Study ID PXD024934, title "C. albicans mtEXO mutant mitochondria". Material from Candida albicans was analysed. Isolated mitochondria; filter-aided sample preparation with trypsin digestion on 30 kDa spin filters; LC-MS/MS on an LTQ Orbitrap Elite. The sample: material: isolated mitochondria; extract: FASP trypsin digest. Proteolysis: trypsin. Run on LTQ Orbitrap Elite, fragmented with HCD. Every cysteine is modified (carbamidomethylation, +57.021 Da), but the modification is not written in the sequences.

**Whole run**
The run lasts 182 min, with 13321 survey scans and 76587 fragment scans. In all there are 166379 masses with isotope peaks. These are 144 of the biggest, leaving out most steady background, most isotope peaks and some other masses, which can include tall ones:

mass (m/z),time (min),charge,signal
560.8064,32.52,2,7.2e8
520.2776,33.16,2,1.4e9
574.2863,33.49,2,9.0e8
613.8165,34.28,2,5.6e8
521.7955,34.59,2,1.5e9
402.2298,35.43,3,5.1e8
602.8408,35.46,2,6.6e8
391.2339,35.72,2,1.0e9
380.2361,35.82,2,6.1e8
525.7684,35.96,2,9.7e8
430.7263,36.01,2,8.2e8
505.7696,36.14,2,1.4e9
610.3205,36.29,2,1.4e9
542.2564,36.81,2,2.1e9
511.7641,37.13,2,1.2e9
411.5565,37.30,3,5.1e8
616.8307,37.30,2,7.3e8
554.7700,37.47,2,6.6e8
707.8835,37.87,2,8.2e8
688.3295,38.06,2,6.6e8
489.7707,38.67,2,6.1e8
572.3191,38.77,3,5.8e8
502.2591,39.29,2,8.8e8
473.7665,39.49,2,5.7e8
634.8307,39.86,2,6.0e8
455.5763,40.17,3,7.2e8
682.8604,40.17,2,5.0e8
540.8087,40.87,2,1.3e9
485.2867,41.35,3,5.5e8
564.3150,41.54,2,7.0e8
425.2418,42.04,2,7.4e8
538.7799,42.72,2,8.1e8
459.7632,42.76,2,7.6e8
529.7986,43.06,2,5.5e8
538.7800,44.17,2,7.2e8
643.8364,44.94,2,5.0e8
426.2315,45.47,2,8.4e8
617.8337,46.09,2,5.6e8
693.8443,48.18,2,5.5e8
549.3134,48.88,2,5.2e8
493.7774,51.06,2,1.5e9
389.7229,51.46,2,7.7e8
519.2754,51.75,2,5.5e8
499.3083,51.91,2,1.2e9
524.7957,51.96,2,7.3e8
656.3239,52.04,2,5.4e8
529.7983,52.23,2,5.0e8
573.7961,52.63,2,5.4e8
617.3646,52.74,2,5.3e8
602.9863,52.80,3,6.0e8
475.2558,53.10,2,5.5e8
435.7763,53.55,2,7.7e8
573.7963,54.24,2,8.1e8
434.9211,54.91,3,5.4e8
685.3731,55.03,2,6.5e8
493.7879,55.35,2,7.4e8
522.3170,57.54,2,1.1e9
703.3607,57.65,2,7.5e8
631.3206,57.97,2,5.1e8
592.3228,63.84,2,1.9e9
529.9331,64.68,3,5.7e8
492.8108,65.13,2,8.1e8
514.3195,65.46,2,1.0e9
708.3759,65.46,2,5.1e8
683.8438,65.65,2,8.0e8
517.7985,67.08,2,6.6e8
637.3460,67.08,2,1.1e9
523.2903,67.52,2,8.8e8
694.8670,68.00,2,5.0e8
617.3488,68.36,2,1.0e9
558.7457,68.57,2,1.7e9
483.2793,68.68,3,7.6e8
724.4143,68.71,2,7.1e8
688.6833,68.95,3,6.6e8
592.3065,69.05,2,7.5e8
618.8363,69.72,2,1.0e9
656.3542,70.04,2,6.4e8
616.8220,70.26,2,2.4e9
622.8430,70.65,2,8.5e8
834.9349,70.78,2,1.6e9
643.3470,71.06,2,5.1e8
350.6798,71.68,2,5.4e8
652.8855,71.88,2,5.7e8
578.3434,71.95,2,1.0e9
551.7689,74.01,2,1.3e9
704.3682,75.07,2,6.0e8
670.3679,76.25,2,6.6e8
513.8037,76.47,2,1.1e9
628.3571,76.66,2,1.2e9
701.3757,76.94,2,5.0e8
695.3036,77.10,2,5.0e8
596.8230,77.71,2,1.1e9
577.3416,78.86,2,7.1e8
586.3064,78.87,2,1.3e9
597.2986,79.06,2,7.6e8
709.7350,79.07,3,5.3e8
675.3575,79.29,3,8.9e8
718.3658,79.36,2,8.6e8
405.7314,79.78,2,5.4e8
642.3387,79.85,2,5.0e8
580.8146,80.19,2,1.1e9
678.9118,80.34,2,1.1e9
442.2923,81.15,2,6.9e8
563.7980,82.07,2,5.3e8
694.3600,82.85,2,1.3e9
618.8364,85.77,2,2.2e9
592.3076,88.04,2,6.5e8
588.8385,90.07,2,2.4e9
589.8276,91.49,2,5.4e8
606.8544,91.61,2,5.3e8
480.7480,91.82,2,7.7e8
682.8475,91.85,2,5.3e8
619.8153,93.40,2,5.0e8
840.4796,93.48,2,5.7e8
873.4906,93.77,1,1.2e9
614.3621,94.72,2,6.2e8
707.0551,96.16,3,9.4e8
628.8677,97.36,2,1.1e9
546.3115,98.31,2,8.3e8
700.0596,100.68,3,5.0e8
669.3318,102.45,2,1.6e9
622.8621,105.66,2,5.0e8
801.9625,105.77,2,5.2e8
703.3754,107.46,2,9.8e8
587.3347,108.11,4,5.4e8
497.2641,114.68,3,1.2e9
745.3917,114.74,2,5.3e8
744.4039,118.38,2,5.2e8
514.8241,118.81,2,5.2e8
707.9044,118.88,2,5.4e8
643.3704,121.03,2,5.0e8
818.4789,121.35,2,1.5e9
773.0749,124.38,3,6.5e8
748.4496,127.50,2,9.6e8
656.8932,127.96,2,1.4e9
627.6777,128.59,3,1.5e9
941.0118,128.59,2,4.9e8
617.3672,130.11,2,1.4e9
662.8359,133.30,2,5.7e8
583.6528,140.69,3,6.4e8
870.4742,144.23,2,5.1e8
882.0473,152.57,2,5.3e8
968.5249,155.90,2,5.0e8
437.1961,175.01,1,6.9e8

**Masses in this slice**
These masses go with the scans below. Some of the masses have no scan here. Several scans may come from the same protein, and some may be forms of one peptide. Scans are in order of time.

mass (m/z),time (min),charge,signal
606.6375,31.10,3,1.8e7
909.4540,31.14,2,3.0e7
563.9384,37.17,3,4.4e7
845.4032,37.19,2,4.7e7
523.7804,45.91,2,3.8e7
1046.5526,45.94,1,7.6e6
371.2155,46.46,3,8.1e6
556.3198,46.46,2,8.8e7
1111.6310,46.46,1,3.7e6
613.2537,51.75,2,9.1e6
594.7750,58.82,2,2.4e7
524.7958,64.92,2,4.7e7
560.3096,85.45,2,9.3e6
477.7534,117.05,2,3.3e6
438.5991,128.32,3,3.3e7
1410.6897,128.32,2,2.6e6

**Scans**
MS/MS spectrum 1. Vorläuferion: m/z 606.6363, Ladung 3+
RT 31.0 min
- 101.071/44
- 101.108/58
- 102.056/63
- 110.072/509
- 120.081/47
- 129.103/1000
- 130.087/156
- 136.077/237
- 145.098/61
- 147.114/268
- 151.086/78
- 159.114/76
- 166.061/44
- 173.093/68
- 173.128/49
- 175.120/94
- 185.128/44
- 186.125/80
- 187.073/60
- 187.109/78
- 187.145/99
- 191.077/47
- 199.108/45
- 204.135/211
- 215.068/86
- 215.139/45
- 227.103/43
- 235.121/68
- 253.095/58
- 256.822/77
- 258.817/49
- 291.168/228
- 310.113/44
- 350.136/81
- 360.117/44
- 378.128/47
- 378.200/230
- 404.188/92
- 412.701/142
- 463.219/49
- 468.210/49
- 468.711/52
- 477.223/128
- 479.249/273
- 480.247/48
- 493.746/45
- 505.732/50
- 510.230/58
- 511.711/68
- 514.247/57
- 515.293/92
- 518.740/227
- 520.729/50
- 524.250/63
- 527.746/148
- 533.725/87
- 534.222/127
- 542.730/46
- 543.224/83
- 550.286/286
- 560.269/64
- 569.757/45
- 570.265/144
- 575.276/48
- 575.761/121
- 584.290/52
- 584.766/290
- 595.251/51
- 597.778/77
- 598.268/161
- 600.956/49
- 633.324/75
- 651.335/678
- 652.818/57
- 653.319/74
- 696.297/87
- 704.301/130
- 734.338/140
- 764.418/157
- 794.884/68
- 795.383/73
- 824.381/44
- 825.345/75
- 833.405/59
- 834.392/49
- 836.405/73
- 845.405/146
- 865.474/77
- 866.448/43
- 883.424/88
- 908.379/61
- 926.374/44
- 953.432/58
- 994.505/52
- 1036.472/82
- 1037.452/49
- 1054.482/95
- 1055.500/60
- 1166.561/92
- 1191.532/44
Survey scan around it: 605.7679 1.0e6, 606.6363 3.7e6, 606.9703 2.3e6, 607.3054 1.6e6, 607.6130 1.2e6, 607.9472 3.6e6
Putative peptide: KTGLDHGDETITATSSGK 0.99
Marked peaks: y1 = 147.114, y2 = 204.135, y3 = 291.168, y4 = 378.200, y5 = 479.249, y6 = 550.286, y7 = 651.335, y8 = 764.418, y9 = 865.474, y10 = 994.505, y12 = 1166.561, y16^2 = 794.884, y17^2 = 845.405, b8^2 = 412.701, b9 = 953.432, b9^2 = 477.223, b10 = 1054.482, b10^2 = 527.746, b11^2 = 584.290, b17^2 = 836.405, y1-H2O = 129.103, y1-NH3 = 130.087, y2-H2O = 186.125, y2-NH3 = 187.109, y7-H2O = 633.324, b8-NH3^2 = 404.188, b9-NH3^2 = 468.711, b10-H2O = 1036.472, b10-NH3 = 1037.452, b10-H2O^2 = 518.740, a1 = 101.108, precursor-NH3^3 = 600.956, int. TA-CO = 145.098, int. TA = 173.093, int. TI-CO = 187.145, int. TI = 215.139, int. DH = 253.095, immonium E = 102.056, immonium H = 110.072, y16^2 M+1 = 795.383

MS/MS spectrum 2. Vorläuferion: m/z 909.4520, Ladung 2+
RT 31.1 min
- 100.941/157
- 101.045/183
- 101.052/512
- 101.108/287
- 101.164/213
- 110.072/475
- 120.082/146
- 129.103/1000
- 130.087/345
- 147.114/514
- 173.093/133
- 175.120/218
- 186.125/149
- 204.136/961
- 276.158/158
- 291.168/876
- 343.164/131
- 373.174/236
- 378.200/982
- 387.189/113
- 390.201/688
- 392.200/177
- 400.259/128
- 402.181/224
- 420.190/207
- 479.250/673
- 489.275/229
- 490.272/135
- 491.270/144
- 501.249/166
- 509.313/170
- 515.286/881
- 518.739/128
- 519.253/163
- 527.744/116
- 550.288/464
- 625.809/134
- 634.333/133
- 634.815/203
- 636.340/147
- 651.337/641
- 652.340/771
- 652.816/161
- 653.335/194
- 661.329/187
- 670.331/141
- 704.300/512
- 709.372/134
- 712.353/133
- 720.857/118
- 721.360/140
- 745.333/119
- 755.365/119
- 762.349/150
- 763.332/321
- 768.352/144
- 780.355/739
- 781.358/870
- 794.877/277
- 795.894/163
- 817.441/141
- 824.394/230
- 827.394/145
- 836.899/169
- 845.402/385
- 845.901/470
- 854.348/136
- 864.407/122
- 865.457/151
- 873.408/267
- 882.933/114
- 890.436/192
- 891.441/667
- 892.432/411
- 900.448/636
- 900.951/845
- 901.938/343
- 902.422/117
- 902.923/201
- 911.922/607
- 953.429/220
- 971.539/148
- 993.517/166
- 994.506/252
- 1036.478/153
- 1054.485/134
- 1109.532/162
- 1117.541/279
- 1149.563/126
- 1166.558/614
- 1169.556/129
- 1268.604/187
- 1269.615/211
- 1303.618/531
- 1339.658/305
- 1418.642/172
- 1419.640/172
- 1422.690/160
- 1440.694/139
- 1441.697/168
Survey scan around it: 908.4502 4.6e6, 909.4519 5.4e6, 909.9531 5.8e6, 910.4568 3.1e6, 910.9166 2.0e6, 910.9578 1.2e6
Same neutral mass as scan 1, in a different charge state and at about the same time. Shared peaks include scan 1's y5, y6, y7, y9, y10, y12, y16^2 and y17^2.
Putative peptide: KTGLDHGDETITATSSGK 0.99
Marked peaks: y1 = 147.114, y2 = 204.136, y3 = 291.168, y4 = 378.200, y5 = 479.250, y6 = 550.288, y7 = 651.337, y9 = 865.457, y10 = 994.506, y11 = 1109.532, y12 = 1166.558, y13 = 1303.618, y14 = 1418.642, y16^2 = 794.877, y17^2 = 845.402, b4 = 400.259, b5 = 515.286, b6 = 652.340, b7 = 709.372, b8 = 824.394, b9 = 953.429, b10 = 1054.485, b10^2 = 527.744, b12 = 1268.604, b12^2 = 634.815, b13 = 1339.658, b13^2 = 670.331, b14 = 1440.694, b14^2 = 720.857, y1-H2O = 129.103, y1-NH3 = 130.087, y2-H2O = 186.125, y17-NH3^2 = 836.899, b6-H2O = 634.333, b10-H2O = 1036.478, b10-H2O^2 = 518.739, b11-H2O = 1149.563, b12-H2O^2 = 625.809, b13-H2O^2 = 661.329, b14-H2O = 1422.690, b15-H2O^2 = 755.365, b17-H2O^2 = 827.394, a1 = 101.108, precursor-H2O^2 = 900.448, precursor-NH3^2 = 900.951, int. TA = 173.093, int. TGLD = 387.189, immonium H = 110.072, b14^2 M+1 = 721.360, y17^2 M+1 = 845.901, b12 M+1 = 1269.615, y14 M+1 = 1419.640, b14 M+1 = 1441.697

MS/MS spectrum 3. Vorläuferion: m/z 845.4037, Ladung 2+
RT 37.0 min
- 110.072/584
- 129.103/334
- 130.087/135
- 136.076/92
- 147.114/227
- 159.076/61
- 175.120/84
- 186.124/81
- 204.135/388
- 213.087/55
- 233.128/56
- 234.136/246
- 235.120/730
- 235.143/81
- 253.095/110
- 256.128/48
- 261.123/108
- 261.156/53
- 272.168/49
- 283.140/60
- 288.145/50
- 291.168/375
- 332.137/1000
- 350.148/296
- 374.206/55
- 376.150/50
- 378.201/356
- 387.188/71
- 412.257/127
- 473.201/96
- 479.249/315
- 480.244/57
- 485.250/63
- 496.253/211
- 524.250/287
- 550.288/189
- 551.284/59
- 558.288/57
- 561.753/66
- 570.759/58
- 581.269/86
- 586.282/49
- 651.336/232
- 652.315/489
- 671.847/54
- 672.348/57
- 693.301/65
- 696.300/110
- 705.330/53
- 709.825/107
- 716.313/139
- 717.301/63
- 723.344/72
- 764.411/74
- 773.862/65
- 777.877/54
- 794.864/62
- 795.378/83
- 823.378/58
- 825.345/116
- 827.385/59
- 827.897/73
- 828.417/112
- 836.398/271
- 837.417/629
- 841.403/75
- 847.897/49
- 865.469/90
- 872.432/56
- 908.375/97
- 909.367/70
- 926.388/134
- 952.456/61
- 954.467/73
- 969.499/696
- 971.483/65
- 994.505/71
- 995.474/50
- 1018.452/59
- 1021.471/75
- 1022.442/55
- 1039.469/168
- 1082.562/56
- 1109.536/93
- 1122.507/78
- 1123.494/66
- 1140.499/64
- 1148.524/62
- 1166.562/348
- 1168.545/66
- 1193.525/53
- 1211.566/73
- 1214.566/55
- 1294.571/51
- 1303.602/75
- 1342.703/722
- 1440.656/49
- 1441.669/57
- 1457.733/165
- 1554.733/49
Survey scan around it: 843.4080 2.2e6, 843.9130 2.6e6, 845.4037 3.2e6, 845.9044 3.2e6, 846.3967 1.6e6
Against scan 1, the neutral mass is about 128.09 Da lighter. Recurring here: that scan's y4, y5, y6, y7, y8, y9, y10 and y12. Shifted by that mass: scan 1's b9 to 825.345 (b8 here), b10 to 926.388 (b9 here).
Putative peptide: TGLDHGDETITATSSGK 0.99
Marked peaks: y1 = 147.114, y2 = 204.135, y3 = 291.168, y4 = 378.201, y5 = 479.249, y6 = 550.288, y7 = 651.336, y8 = 764.411, y9 = 865.469, y10 = 994.505, y11 = 1109.536, y12 = 1166.562, y13 = 1303.602, y13^2 = 652.315, y14^2 = 709.825, y16^2 = 794.864, b2 = 159.076, b4 = 387.188, b5 = 524.250, b6 = 581.269, b7 = 696.300, b8 = 825.345, b9 = 926.388, b10 = 1039.469, b11 = 1140.499, b11^2 = 570.759, b12 = 1211.566, y1-H2O = 129.103, y1-NH3 = 130.087, y2-H2O = 186.124, y12-H2O = 1148.524, b9-H2O = 908.375, b10-H2O = 1021.471, b11-H2O = 1122.507, b11-H2O^2 = 561.753, b12-H2O = 1193.525, b13-H2O = 1294.571, a5 = 496.253, precursor-H2O^2 = 836.398, int. DH = 253.095, immonium H = 110.072

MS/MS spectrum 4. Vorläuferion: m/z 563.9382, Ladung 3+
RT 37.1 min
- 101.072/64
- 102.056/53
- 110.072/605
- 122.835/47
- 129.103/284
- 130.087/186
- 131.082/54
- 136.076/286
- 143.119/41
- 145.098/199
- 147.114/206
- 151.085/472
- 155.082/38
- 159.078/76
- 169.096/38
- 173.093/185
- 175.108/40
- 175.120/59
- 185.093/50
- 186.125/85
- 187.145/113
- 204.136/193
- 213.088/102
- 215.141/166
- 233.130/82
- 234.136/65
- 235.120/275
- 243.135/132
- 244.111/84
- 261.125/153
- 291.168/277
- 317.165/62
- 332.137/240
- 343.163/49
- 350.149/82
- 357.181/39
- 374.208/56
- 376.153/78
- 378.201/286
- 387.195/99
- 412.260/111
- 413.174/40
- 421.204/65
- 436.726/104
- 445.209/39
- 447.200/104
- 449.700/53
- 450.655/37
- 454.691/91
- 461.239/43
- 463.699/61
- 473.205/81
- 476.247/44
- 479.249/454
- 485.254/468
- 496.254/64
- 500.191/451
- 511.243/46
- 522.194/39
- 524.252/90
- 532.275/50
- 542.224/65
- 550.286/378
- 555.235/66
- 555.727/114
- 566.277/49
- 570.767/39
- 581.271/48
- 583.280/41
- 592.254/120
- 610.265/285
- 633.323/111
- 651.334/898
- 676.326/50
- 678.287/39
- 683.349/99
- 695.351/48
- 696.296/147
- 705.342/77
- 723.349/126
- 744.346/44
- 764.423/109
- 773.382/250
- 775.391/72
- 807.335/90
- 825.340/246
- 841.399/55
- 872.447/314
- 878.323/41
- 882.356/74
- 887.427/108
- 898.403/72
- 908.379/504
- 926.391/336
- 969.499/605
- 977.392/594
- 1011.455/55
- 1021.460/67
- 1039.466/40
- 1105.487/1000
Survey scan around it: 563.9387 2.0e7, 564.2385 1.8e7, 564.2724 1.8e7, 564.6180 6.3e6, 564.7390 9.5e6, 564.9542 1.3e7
Same neutral mass as scan 3, at another charge and at about the same time. Recurring here: scan 3's y1, y2, y3, y4, y5, y6, y7 and y8.
Putative peptide: TGLDHGDETITATSSGK 0.99
Marked peaks: y1 = 147.114, y2 = 204.136, y3 = 291.168, y4 = 378.201, y5 = 479.249, y6 = 550.286, y7 = 651.334, y8 = 764.423, b2 = 159.078, b4 = 387.195, b5 = 524.252, b6 = 581.271, b7 = 696.296, b8 = 825.340, b8^2 = 413.174, b9 = 926.391, b9^2 = 463.699, b10 = 1039.466, b11^2 = 570.767, y1-H2O = 129.103, y1-NH3 = 130.087, y2-H2O = 186.125, y5-H2O = 461.239, y6-H2O = 532.275, y7-H2O = 633.323, y7-H2O^2 = 317.165, b7-H2O = 678.287, b8-H2O = 807.335, b9-H2O = 908.379, b9-H2O^2 = 454.691, b10-H2O = 1021.460, a2 = 131.082, a5 = 496.254, immonium E = 102.056, immonium H = 110.072

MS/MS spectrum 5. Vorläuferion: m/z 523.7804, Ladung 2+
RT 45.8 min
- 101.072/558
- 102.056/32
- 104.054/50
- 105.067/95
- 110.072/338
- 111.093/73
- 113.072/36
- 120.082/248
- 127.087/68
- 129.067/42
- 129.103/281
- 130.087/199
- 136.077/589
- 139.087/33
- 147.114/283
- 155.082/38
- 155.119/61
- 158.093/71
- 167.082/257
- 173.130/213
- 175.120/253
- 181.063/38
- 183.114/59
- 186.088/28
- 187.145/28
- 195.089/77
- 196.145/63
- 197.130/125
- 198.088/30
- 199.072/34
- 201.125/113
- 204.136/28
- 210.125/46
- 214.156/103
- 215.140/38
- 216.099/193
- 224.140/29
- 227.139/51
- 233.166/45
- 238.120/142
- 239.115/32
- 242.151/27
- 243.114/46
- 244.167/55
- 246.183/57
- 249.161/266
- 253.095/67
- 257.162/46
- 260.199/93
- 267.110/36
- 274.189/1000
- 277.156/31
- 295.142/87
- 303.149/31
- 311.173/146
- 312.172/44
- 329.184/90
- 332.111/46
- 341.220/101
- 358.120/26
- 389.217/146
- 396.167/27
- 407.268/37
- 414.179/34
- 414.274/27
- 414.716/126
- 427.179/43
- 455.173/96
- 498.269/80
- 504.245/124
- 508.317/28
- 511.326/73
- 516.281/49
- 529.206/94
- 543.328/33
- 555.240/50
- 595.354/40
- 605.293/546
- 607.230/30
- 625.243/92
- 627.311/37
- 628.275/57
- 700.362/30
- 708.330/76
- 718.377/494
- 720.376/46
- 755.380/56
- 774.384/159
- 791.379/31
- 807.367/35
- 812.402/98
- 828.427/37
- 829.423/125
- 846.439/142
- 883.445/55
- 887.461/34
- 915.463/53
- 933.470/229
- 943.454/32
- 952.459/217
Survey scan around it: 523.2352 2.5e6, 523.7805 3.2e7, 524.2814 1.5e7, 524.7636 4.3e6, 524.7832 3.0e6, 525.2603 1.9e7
Putative peptide: LSQLTDDVR 0.99
Marked peaks: y1 = 175.120, y2 = 274.189, y3 = 389.217, y4 = 504.245, y5 = 605.293, y5^2 = 303.149, y6 = 718.377, y7 = 846.439, y8 = 933.470, b2 = 201.125, b3 = 329.184, y1-NH3 = 158.093, y2-NH3 = 257.162, y6-H2O = 700.362, y7-H2O = 828.427, y7-H2O^2 = 414.716, y8-H2O = 915.463, b2-H2O = 183.114, b3-H2O = 311.173, a2 = 173.130, int. TDD = 332.111, immonium Q = 101.072

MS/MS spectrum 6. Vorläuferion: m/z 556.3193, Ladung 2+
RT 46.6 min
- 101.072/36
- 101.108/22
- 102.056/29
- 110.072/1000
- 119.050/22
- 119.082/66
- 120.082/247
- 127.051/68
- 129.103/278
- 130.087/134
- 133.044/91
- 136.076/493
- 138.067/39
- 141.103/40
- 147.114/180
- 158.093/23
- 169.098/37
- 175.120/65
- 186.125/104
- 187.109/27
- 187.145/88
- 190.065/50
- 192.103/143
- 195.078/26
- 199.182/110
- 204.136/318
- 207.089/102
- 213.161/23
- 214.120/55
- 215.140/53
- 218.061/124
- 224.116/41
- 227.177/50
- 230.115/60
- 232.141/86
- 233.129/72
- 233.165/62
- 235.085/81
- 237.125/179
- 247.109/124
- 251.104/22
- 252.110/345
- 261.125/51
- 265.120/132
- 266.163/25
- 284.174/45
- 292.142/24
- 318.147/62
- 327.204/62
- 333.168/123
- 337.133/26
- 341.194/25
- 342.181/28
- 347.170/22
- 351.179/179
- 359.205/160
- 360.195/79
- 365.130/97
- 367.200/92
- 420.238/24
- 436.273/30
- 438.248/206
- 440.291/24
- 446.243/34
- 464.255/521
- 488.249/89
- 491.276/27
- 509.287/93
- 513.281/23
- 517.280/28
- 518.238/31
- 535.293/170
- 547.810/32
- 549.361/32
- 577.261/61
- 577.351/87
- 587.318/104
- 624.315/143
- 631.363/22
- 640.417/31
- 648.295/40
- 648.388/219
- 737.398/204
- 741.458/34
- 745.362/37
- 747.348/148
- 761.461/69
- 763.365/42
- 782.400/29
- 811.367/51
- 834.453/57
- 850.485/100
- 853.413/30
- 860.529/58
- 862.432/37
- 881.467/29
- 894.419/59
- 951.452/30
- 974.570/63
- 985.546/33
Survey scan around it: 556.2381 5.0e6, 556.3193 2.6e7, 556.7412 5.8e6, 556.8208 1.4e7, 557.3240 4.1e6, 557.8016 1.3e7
Putative peptide: HNVLIAPYGK 0.99
Marked peaks: y1 = 147.114, y2 = 204.136, y3 = 367.200, y5 = 535.293, y7 = 761.461, y8 = 860.529, y9 = 974.570, b2 = 252.110, b3 = 351.179, b5 = 577.351, b6 = 648.388, y1-H2O = 129.103, y1-NH3 = 130.087, y2-H2O = 186.125, y2-NH3 = 187.109, b2-NH3 = 235.085, b3-H2O = 333.168, b6-NH3 = 631.363, b8-NH3^2 = 446.243, a2 = 224.116, precursor-NH3^2 = 547.810, int. AP-CO = 141.103, int. AP = 169.098, int. LI-CO = 199.182, int. VL = 213.161, int. NV = 214.120, int. LI = 227.177, int. PY-CO = 233.129, int. PY = 261.125, int. PYG = 318.147, int. NVL = 327.204, int. NVLI = 440.291, immonium K = 101.108, immonium H = 110.072, immonium Y = 136.076

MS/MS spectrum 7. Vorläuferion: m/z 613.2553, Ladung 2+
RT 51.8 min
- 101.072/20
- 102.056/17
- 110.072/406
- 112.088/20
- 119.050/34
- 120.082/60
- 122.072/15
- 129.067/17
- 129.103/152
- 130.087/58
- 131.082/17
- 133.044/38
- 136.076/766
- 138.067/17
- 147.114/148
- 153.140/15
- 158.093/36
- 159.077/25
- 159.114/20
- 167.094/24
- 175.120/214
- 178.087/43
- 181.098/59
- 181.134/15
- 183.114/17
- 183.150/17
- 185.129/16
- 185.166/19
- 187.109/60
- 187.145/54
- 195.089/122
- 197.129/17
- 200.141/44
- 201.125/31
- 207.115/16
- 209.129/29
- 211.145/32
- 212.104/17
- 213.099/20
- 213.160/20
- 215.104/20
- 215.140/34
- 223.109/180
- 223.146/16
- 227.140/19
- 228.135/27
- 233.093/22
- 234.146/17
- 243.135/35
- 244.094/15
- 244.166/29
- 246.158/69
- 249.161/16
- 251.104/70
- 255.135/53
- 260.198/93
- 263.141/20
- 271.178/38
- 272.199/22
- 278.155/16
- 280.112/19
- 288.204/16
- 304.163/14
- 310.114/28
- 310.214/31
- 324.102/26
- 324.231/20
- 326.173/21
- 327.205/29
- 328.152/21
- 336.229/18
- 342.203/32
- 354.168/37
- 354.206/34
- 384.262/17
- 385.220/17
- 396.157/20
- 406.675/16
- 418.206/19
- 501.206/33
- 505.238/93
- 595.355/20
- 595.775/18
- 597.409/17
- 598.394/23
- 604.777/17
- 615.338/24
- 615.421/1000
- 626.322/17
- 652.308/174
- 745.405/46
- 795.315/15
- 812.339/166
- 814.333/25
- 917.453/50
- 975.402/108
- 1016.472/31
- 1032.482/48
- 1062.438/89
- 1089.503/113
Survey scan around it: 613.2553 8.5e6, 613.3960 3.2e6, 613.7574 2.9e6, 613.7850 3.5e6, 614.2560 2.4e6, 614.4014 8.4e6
Putative peptide: YSYCFSNER 0.99
Marked peaks: y1 = 175.120, y2 = 304.163, y3 = 418.206, y4 = 505.238, y5 = 652.308, y6 = 812.339, y6^2 = 406.675, y7 = 975.402, y8 = 1062.438, b2 = 251.104, y1-NH3 = 158.093, y6-NH3 = 795.315, b2-H2O = 233.093, b3-H2O = 396.157, a2 = 223.109, immonium E = 102.056, immonium R-NH3 = 112.088, immonium F = 120.082, immonium C(cam) = 133.044, immonium Y = 136.076

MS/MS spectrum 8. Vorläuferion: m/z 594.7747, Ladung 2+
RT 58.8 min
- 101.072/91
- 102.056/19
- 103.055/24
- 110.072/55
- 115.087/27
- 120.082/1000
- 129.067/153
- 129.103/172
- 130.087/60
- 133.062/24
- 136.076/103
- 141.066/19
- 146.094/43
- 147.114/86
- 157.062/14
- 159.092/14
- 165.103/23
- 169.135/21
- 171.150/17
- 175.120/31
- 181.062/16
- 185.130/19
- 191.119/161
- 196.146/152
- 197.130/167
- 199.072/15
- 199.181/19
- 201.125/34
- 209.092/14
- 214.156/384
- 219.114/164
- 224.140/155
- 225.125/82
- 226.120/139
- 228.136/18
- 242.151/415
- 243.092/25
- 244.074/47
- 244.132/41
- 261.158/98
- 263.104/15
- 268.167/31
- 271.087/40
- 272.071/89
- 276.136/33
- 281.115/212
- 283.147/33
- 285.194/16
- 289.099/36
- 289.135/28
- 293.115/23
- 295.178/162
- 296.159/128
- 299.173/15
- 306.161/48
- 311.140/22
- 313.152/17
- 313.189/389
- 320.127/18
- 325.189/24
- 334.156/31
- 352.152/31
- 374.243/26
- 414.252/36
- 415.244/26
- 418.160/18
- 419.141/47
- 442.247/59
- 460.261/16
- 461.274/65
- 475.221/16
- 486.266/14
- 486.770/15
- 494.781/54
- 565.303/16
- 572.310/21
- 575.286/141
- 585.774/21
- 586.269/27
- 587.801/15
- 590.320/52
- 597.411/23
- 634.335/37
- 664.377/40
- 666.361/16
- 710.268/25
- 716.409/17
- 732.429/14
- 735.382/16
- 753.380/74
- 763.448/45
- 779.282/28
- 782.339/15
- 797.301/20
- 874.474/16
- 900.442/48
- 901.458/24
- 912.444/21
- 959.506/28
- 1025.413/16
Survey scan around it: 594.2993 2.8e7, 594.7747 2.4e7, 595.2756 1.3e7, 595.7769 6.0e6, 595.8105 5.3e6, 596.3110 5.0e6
Putative peptide: QCFYESLNK 0.99
Marked peaks: y1 = 147.114, y2 = 261.158, y3 = 374.243, y4 = 461.274, y5 = 590.320, y6 = 753.380, b2 = 289.099, y1-H2O = 129.103, y1-NH3 = 130.087, y2-NH3 = 244.132, y5-H2O = 572.310, b2-H2O = 271.087, b2-NH3 = 272.071, b3-H2O = 418.160, b3-NH3 = 419.141, b5-H2O = 710.268, b6-H2O = 797.301, b8-NH3 = 1025.413, a1 = 101.072, precursor-H2O^2 = 585.774, precursor-NH3^2 = 586.269, immonium E = 102.056, immonium F = 120.082, immonium Y = 136.076

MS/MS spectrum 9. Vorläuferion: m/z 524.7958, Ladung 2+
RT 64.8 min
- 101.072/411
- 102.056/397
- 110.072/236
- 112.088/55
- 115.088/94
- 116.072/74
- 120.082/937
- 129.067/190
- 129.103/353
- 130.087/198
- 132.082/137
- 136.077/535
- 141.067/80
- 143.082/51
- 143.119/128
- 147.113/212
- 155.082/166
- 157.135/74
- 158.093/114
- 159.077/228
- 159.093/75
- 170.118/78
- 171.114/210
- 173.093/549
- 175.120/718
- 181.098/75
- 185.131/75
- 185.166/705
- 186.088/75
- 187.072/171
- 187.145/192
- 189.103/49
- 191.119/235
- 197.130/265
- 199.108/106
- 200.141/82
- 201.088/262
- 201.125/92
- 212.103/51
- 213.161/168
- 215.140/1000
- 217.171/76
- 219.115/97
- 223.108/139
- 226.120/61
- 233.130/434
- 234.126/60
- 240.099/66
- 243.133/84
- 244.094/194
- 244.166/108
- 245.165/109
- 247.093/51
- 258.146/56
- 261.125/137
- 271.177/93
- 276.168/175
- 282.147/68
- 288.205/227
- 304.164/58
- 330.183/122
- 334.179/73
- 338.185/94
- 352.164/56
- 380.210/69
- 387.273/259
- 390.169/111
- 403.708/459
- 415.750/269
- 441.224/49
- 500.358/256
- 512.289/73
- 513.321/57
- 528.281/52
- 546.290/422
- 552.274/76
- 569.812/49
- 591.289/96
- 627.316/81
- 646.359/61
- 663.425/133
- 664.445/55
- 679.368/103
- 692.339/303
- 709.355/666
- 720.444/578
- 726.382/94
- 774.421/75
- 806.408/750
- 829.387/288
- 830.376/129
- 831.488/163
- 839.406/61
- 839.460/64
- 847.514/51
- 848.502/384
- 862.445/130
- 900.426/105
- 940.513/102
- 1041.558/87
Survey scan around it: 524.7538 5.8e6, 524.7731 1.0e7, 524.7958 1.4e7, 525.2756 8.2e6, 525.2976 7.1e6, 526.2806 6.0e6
Putative peptide: AEQGYLVIR 0.99
Marked peaks: y1 = 175.120, y2 = 288.205, y3 = 387.273, y4 = 500.358, y5 = 663.425, y6 = 720.444, y7 = 848.502, b2 = 201.088, y1-NH3 = 158.093, y2-NH3 = 271.177, a2 = 173.093, int. GYL = 334.179, immonium Q = 101.072, immonium E = 102.056, immonium R-NH3 = 112.088, immonium Y = 136.077

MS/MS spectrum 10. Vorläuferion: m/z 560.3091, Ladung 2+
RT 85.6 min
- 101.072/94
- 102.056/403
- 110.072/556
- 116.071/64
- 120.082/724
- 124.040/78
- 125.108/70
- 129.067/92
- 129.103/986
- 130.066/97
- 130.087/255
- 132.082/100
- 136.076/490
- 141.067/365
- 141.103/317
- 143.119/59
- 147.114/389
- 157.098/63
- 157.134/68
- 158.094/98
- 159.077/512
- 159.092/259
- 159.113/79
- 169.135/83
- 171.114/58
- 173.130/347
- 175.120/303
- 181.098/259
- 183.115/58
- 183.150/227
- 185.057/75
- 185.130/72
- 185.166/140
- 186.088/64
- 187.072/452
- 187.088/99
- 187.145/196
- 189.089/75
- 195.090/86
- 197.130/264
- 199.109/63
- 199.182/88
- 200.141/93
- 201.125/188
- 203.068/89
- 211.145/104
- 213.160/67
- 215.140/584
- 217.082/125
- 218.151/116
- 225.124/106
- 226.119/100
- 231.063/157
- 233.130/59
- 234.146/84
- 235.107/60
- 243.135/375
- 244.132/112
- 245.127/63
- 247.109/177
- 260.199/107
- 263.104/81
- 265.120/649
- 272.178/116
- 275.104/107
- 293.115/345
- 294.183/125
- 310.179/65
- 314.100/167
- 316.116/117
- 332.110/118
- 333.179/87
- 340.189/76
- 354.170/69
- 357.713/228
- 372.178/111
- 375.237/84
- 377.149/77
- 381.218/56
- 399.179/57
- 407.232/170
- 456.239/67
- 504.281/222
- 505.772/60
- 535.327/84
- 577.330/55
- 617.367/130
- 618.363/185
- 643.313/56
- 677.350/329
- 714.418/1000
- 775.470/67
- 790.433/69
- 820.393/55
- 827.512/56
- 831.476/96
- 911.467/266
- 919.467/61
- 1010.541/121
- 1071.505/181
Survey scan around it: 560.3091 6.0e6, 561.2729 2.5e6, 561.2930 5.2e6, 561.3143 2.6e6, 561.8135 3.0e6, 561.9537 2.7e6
Putative peptide: EYIPIELSR 0.99
Marked peaks: y1 = 175.120, y3 = 375.237, y4 = 504.281, y5 = 617.367, y6 = 714.418, y6^2 = 357.713, b2 = 293.115, y1-NH3 = 158.094, y2-NH3 = 245.127, y4-NH3^2 = 244.132, b2-H2O = 275.104, a1 = 102.056, a2 = 265.120, int. PIE = 340.189, immonium Y = 136.076
Probably co-isolated: GEEIEIVGGFDKPYK/3 at m/z 560.96, with y1 = 147.114, b2 = 187.072, y2 = 310.179, b3 = 316.116, y3 = 407.232, y4 = 535.327, y8 = 911.467, y9 = 1010.541

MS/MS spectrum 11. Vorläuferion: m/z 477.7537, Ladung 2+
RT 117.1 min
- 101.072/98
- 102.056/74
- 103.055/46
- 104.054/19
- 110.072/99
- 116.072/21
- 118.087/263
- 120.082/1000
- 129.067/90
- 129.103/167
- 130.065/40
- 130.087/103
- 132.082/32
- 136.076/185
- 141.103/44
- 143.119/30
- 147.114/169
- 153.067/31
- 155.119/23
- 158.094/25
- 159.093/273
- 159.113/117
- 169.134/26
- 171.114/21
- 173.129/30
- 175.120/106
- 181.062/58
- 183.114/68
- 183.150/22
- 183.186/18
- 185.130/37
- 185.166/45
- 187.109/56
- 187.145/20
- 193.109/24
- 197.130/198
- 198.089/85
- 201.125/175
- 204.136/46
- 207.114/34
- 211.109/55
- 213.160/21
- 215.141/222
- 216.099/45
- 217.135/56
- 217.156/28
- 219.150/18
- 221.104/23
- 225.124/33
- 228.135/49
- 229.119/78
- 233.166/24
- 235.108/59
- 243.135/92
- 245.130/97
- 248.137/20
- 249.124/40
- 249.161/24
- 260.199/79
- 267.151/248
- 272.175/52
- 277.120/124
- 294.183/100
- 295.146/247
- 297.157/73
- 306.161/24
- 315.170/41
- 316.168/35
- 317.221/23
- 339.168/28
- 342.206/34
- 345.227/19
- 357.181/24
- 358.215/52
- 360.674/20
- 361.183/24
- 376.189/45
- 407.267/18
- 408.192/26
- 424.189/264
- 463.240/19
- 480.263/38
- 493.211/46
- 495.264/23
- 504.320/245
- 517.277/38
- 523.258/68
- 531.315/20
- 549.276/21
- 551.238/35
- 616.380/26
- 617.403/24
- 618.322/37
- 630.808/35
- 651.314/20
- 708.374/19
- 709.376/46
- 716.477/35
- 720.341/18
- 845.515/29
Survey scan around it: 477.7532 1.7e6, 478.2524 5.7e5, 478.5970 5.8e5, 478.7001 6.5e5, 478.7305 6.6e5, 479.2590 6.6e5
Putative peptide: FFEVQSVV 0.98
Marked peaks: y1 = 118.087, y2 = 217.156, y5 = 531.315, b2 = 295.146, b3 = 424.189, b4 = 523.258, b5 = 651.314, b6-H2O = 720.341, a2 = 267.151, a4 = 495.264, int. VQS-H2O = 297.157, int. VQS = 315.170, int. EVQ-H2O = 339.168, int. EVQ = 357.181, int. FEV = 376.189, immonium Q = 101.072, immonium E = 102.056, immonium F = 120.082

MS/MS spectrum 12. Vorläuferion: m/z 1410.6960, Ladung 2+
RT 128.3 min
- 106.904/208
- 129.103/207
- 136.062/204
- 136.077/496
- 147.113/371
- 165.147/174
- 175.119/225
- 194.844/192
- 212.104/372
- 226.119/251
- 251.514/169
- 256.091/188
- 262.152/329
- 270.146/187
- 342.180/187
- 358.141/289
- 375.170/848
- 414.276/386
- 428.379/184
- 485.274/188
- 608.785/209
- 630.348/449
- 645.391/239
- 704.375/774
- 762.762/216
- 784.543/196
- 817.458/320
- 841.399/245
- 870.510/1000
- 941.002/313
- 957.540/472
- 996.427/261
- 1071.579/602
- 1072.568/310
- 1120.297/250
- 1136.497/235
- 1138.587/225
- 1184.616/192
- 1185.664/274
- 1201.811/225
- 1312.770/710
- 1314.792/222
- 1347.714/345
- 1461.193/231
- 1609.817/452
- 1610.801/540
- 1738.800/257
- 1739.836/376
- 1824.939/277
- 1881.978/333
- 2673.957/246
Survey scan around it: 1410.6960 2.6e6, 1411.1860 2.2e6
Putative peptide: NPYNSEQYTIDFYINSPQGQTVLK via the M+1 peak 0.65; alternatively NPYNSEQYTIDFYIN[Deamidated]SPQGQTVLK 0.25
Marked peaks for the first candidate: y1 = 147.113, y6 = 645.391, y8 = 870.510, y9 = 957.540, y10 = 1071.579, y12 = 1347.714, y14 = 1609.817, b2 = 212.104, b3 = 375.170, y1-H2O = 129.103, b3-NH3 = 358.141, immonium Y = 136.077

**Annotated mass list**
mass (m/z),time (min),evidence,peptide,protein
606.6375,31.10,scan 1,KTGLDHGDETITATSSGK,EMP24
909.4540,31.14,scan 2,KTGLDHGDETITATSSGK,EMP24
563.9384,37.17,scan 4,TGLDHGDETITATSSGK,EMP24
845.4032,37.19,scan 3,TGLDHGDETITATSSGK,EMP24
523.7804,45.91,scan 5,LSQLTDDVR,EMP24
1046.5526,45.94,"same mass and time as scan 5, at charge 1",LSQLTDDVR,EMP24
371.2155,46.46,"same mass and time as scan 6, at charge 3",HNVLIAPYGK,EMP24
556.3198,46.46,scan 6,HNVLIAPYGK,EMP24
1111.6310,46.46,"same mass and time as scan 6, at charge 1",HNVLIAPYGK,EMP24
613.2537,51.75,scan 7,YSYCFSNER,EMP24
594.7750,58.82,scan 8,QCFYESLNK,EMP24
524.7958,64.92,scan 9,AEQGYLVIR,EMP24
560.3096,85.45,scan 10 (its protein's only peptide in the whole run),EYIPIELSR,"Endoplasmic reticulum protein ERp29, C-terminal domain family protein (A0A8H6F7A0) (rests on one peptide)"
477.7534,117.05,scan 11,FFEVQSVV,EMP24
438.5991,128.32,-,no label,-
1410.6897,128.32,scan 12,NPYNSEQYTIDFYINSPQGQTVLK via the M+1 peak (uncertain),EMP24

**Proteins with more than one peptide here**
- Scans 1, 2, 3, 4, 5, 6, 7, 8, 9, 11 and 12: 9 peptides of Emp24p (EMP24, Q59V63). These scans cover residues 19-37, 51-101, 136-153 and 193-200 of its 200 residues.